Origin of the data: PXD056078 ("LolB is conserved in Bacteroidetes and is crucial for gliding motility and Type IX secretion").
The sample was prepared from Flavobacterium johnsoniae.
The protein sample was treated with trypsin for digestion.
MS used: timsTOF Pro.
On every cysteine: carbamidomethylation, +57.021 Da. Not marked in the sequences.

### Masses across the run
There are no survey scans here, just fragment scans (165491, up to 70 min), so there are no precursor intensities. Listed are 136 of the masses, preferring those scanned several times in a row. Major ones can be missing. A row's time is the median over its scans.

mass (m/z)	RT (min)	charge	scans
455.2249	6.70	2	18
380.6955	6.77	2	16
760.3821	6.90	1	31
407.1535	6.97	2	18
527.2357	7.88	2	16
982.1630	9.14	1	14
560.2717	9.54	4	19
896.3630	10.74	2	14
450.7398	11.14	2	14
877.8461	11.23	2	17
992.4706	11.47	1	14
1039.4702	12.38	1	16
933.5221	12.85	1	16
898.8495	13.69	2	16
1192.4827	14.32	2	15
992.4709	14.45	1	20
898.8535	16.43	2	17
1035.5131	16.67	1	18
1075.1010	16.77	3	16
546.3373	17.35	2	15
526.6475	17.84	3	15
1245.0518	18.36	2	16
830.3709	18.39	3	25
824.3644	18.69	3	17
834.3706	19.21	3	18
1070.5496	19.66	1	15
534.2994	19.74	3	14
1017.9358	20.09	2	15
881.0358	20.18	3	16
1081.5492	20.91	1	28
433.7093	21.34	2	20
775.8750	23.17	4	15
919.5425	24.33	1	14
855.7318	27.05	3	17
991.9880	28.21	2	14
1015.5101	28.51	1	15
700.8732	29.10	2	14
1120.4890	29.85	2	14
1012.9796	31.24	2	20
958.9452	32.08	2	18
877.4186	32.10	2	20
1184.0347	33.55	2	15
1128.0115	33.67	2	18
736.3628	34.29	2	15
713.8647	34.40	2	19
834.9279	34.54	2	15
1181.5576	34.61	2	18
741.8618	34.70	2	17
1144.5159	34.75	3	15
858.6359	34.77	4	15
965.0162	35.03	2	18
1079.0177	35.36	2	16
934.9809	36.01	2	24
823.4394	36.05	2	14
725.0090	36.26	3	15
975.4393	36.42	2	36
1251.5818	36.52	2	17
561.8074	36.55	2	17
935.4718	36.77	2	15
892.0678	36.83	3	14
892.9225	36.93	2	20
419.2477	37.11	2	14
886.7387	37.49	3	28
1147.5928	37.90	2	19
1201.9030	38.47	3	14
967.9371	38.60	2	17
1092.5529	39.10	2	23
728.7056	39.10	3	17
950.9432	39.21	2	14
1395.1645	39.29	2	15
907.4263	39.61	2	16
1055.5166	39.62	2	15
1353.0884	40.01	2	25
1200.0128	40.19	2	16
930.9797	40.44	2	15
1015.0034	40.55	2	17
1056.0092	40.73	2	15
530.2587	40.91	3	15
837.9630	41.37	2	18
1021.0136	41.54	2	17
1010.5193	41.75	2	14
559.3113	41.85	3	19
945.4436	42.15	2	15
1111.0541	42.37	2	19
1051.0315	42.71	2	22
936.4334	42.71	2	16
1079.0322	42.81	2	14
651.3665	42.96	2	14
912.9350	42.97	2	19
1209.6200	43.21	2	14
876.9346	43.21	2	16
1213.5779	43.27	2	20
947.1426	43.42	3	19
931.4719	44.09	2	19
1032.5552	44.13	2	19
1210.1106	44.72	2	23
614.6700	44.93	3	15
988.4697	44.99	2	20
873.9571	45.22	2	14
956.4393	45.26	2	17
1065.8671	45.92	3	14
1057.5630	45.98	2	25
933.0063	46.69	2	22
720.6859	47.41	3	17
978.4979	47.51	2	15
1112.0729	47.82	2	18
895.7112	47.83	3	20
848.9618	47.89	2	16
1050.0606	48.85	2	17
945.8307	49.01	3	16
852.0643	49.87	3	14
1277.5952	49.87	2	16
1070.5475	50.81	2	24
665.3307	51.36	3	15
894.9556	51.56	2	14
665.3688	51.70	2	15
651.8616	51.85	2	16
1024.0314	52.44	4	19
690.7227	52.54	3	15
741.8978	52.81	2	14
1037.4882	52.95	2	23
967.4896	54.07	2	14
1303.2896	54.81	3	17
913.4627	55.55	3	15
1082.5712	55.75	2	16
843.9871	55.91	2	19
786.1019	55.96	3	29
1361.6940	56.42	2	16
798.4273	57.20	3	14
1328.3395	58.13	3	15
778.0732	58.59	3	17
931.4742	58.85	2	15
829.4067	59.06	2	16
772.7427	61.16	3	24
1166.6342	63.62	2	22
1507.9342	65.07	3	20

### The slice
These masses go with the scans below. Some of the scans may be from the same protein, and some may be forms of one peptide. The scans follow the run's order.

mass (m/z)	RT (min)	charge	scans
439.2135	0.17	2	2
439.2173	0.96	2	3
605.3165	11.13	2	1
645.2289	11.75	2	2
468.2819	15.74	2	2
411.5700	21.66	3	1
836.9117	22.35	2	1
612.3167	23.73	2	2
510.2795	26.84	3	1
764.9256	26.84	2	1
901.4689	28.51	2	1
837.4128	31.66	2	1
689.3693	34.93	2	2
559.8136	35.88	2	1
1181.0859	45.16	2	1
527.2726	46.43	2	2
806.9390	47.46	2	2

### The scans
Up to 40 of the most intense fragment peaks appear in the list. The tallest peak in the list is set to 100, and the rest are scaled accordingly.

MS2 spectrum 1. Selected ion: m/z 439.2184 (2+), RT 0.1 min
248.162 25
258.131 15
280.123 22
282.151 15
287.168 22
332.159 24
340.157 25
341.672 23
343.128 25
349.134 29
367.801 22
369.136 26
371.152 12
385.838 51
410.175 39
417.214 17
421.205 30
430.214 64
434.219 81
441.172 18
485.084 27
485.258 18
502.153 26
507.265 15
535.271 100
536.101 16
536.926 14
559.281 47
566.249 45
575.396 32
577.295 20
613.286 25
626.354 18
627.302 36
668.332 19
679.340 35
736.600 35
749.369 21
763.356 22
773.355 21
Peak annotations: 434.219: y4, 535.271: y5 +T, 749.369: y7 +DV, 430.214: precursor-H2O²⁺
Candidate peptides:
- QDVTASEK, 0.90

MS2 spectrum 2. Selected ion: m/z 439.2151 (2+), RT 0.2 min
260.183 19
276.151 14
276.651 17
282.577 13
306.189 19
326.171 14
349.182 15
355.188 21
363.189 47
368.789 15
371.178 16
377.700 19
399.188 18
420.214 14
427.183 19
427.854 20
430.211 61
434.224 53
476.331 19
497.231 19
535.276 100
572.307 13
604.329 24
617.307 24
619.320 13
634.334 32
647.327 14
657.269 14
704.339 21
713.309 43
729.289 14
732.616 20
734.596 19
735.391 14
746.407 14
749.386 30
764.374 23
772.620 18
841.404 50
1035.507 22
Peak annotations: 276.151: y2 +EK, 363.189: y3 +S, 434.224: y4 +A, 535.276: y5 +T, 634.334: y6 +V, 617.307: y6-NH3, 427.183: b4-NH3, 497.231: b5-H2O, 713.309: b7-H2O, 430.211: precursor-H2O²⁺
Candidate peptides:
- QDVTASEK, 0.99

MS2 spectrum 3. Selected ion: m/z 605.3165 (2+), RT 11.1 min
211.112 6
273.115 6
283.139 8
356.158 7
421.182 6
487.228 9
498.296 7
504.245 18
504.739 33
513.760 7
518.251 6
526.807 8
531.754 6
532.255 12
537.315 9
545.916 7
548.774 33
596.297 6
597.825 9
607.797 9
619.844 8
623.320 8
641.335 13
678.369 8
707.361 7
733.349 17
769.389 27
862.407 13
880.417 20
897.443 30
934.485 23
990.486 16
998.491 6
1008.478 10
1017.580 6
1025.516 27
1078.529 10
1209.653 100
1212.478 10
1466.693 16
Peak annotations: 641.335: y5, 769.389: y7 +GA, 897.443: y8 +Q, 1025.516: y9 +Q, 548.774: y10²⁺ +A, 934.485: b9, 532.255: b10²⁺ +E, 623.320: y5-H2O, 880.417: y8-NH3, 1008.478: y9-NH3, 504.245: y9-H2O²⁺, 504.739: y9-NH3²⁺, 1078.529: y10-H2O
Candidate peptides:
- IAQQGAHLDEK, 0.99

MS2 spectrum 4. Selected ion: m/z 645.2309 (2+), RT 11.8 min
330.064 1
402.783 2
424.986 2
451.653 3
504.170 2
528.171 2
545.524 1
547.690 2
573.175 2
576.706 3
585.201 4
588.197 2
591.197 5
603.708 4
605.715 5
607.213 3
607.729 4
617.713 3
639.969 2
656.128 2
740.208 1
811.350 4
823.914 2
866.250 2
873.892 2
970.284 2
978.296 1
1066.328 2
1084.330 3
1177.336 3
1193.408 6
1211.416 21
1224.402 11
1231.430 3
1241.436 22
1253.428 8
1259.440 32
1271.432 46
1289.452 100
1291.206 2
Peak annotations: none
Candidate peptides: no confident match

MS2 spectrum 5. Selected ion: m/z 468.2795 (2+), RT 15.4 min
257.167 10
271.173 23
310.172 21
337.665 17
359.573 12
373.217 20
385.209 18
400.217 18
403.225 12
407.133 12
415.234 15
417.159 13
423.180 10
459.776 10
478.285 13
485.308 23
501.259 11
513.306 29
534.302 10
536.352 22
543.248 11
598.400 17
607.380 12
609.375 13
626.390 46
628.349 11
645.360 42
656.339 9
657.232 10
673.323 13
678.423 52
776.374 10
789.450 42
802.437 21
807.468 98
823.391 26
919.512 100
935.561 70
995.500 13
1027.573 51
Peak annotations: 310.172: y2 +YK, 536.352: y4 +II, 607.380: y5 +A, 678.423: y6 +A, 807.468: y7 +E, 400.217: b4, 513.306: b5 +I, 626.390: b6 +I, 789.450: b7 +Y, 485.308: a5, 459.776: precursor-NH3²⁺, 935.561: precursor, 385.209: int. EAAI
Candidate peptides:
- KEAAIIYK, 0.99

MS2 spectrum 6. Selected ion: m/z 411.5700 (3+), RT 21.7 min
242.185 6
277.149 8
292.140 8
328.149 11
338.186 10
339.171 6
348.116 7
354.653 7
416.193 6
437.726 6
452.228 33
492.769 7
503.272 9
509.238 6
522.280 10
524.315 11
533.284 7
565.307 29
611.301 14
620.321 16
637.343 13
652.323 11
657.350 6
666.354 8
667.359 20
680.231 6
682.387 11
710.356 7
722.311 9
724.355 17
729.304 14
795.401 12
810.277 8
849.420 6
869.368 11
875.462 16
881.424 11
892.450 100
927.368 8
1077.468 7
Peak annotations: none
Candidate peptides: no confident match

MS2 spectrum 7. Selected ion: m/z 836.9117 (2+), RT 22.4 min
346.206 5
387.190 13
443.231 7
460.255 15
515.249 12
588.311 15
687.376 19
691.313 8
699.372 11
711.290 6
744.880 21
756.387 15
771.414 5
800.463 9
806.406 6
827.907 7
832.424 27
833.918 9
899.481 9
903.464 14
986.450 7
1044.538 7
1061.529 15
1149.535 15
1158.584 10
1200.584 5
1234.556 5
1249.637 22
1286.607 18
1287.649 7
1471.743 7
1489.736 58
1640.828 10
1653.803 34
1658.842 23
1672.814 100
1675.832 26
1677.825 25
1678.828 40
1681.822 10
Peak annotations: 346.206: y3 +AQK, 460.255: y4 +N, 588.311: y5 +Q, 687.376: y6 +V, 800.463: y7 +I, 1044.538: y9 +DE, 1158.584: y10 +N, 387.190: b4, 515.249: b5 +Q, 986.450: b9, 443.231: y4-NH3, 827.907: precursor-H2O²⁺, 1672.814: precursor
Candidate peptides:
- SGLEQNDEIVQNAQK, 0.99

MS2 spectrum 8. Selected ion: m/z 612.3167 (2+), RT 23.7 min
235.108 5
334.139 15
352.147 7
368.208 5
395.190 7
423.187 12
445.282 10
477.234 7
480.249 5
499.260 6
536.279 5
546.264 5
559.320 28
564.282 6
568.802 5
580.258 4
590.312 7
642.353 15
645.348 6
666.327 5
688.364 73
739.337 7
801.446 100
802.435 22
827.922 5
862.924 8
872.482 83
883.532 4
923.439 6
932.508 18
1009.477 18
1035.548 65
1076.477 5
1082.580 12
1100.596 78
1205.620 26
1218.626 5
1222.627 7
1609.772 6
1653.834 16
Peak annotations: 445.282: y4, 559.320: y5 +N, 688.364: y6 +E, 801.446: y7 +I, 872.482: y8 +A, 1035.548: y9 +Y, 568.802: y10²⁺ +T, 352.147: b3 +STY, 423.187: b4 +A, 334.139: b3-H2O, 395.190: a4, 235.108: int. YA, 477.234: int. YAIE
Candidate peptides:
- STYAIENAVQK, 0.99

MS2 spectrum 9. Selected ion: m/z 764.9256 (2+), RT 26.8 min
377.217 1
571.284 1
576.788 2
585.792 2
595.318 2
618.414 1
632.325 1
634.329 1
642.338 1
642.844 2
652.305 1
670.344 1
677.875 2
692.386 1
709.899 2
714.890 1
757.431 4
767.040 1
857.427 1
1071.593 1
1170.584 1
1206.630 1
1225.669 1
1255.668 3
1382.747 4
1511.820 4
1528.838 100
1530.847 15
Peak annotations: 1071.593: y10, 1225.669: y12 +PG, 595.318: b5, 1170.584: b11, 585.792: b11²⁺, 642.338: b12²⁺ +I, 1382.747: b13 +V, 576.788: b11-H2O²⁺, 1528.838: precursor
Candidate peptides:
- FRPGHFNGVGTIVK, 0.90

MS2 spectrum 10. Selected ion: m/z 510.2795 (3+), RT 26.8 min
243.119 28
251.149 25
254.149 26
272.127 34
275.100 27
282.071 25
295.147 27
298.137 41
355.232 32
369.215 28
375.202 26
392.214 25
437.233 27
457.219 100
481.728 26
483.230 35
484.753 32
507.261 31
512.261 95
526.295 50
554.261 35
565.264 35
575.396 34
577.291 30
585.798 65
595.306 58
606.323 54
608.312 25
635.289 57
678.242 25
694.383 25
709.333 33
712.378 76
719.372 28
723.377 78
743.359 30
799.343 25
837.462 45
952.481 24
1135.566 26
Peak annotations: 595.306: b5, 457.219: b8²⁺ +FNG, 585.798: b11²⁺ +VGT, 577.291: b5-H2O
Candidate peptides:
- FRPGHFNGVGTIVK, 0.60
- other, 0.40

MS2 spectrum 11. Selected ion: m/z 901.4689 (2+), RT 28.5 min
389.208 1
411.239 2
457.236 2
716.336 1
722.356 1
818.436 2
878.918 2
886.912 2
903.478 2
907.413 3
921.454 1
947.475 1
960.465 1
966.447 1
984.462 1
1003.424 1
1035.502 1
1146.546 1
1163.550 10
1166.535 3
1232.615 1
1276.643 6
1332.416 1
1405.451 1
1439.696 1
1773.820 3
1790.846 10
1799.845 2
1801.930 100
Peak annotations: 389.208: y3 +NQK, 818.436: y7, 947.475: y8 +E, 1232.615: y11 +VDA, 457.236: b4, 722.356: y13-NH3²⁺, 1801.930: precursor
Candidate peptides:
- KVNDIVDAENTLTNQK, 0.90

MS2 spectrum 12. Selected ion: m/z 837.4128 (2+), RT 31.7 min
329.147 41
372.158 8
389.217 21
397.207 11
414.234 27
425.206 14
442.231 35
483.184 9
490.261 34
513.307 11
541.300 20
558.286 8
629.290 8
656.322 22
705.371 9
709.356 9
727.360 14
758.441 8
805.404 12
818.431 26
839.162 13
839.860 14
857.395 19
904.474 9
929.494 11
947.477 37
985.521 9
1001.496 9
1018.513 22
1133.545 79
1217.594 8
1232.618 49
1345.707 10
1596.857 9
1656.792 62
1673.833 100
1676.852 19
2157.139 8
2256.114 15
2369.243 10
Relative to scan 11, this peptide measures about 128.11 Da lighter. Shared peaks include scan 11's y3, y7, y8 and y11.
Peak annotations: 389.217: y3 +NQK, 490.261: y4 +T, 818.431: y7 +NTL, 947.477: y8 +E, 1018.513: y9 +A, 1133.545: y10 +D, 1232.618: y11 +V, 1345.707: y12 +I, 329.147: b3 +VND, 442.231: b4 +I, 541.300: b5 +V, 656.322: b6 +D, 727.360: b7 +A, 1001.496: y9-NH3, 425.206: b4-NH3, 709.356: b7-H2O, 414.234: a4, 513.307: a5, 1673.833: precursor
Candidate peptides:
- VNDIVDAENTLTNQK, 0.90

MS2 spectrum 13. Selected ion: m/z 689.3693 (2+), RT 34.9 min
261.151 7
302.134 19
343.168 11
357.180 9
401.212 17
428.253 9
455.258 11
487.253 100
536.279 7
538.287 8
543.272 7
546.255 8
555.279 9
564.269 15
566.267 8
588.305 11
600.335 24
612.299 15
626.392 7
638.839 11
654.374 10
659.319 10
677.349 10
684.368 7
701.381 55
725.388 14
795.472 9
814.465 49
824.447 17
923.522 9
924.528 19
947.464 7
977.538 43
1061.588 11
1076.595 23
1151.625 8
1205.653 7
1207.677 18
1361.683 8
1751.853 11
Peak annotations: 261.151: y2 +NK, 487.253: y4 +PE, 600.335: y5 +I, 701.381: y6 +T, 814.465: y7 +L, 977.538: y8 +Y, 1076.595: y9 +V, 1205.653: y10 +E, 638.839: y11²⁺ +A, 302.134: b3 +TAE, 564.269: b5 +VY, 677.349: b6 +L, 684.368: y6-NH3, 546.255: b5-H2O
Candidate peptides:
- TAEVYLTIPENK, 0.99

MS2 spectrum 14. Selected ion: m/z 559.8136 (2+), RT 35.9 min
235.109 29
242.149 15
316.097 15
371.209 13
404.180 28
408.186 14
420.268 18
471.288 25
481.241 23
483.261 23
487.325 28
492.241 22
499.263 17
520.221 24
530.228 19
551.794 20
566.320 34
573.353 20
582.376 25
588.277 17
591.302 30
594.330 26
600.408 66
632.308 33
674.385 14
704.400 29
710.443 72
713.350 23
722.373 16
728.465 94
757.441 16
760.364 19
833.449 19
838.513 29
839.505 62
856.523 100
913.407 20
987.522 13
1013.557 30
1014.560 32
Peak annotations: 487.325: y4, 600.408: y5 +L, 728.465: y6 +Q, 856.523: y7 +Q, 632.308: b5, 760.364: b6 +Q, 839.505: y7-NH3, 235.109: a2
Candidate peptides:
- DFQQLQIVK, 0.99

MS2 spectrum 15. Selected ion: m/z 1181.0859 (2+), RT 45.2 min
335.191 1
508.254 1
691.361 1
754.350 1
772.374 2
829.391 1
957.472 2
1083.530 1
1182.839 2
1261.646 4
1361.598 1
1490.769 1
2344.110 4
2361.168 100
Peak annotations: 335.191: y3 +STK, 691.361: y6 +DQI, 1261.646: y11, 508.254: b5, 772.374: b7 +TY, 754.350: b7-H2O, 1083.530: b10-NH3, 2361.168: precursor
Candidate peptides:
- FGGFVTYTNLQSNIQDQISTK, 0.90

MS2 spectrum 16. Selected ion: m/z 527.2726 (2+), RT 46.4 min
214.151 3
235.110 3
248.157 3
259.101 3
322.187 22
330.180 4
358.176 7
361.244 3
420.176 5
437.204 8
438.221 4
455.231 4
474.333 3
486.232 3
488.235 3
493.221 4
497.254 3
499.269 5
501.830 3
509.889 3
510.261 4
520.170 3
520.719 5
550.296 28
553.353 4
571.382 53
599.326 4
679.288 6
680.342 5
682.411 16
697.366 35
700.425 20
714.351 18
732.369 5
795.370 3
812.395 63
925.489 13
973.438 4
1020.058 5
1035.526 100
Peak annotations: 322.187: y2 +FR, 550.296: y4 +LD, 697.366: y5 +F, 812.395: y6 +D, 925.489: y7 +I, 732.369: b6, 680.342: y5-NH3, 795.370: y6-NH3, 486.232: b4-H2O, 599.326: b5-H2O, 714.351: b6-H2O, 214.151: a2
Candidate peptides:
- QIDFLDFR, 0.99

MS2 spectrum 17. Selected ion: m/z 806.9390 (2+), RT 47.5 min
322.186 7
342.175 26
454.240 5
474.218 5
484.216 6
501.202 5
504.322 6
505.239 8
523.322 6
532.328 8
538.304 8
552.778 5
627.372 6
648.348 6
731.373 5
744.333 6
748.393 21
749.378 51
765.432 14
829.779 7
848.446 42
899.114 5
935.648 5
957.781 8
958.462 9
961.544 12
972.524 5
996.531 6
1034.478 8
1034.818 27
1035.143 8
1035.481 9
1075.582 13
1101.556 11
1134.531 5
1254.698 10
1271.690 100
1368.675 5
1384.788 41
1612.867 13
Peak annotations: 322.186: y2 +FR, 532.328: y4 +PI, 749.378: y6 +GC, 848.446: y7 +V, 961.544: y8 +I, 1075.582: y9 +N, 1271.690: y11 +PV, 1384.788: y12 +L, 342.175: b3 +NNL, 538.304: b5 +PV, 765.432: b7 +NI, 1254.698: y11-NH3, 748.393: b7-NH3, 1612.867: precursor
Candidate peptides:
- NNLPVNIVGCPIFR, 0.99

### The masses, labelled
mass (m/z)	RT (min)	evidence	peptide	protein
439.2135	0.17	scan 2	QDVTASEK	DUF4349 domain-containing protein (A0A1M5PZ64)
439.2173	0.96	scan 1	QDVTASEK	DUF4349 domain-containing protein (A0A1M5PZ64)
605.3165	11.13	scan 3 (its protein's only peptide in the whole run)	IAQQGAHLDEK	L-fucose transporter (A5FCD0) (rests on one peptide)
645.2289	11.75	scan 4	unlabelled	-
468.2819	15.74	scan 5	KEAAIIYK	panC
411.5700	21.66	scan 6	unlabelled	-
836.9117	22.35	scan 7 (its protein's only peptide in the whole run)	SGLEQNDEIVQNAQK	UDP-glycosyltransferase (A5FN72) (rests on one peptide)
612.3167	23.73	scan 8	STYAIENAVQK	DUF4349 domain-containing protein (A0A1M5PZ64)
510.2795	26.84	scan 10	FRPGHFNGVGTIVK (uncertain)	panC, if the peptide is right
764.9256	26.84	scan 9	FRPGHFNGVGTIVK	panC
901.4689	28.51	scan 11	KVNDIVDAENTLTNQK	DUF4349 domain-containing protein (A0A1M5PZ64)
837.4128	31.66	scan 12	VNDIVDAENTLTNQK	DUF4349 domain-containing protein (A0A1M5PZ64)
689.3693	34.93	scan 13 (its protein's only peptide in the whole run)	TAEVYLTIPENK	NfeD-like C-terminal, partner-binding (A0A1M5R8K9) (rests on one peptide)
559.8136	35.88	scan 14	DFQQLQIVK	panC
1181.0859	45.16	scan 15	FGGFVTYTNLQSNIQDQISTK	DUF4349 domain-containing protein (A0A1M5PZ64)
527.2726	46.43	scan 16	QIDFLDFR	DUF4349 domain-containing protein (A0A1M5PZ64)
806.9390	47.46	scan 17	NNLPVNIVGCPIFR	panC

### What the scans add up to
- Scans 1, 2, 8, 11, 12, 15 and 16: 6 peptides of DUF4349 domain-containing protein (SAMN05444388_106126, A0A1M5PZ64). These scans cover residues 81-112, 149-156, 194-209 and 243-250 of its 304 residues.
- Scans 5, 9, 14 and 17: 4 peptides of Pantothenate synthetase (panC, A0A1M5R6N5). These scans cover residues 132-145, 162-170, 176-189 and 209-216 of its 292 residues. Scan 10 may belong here too.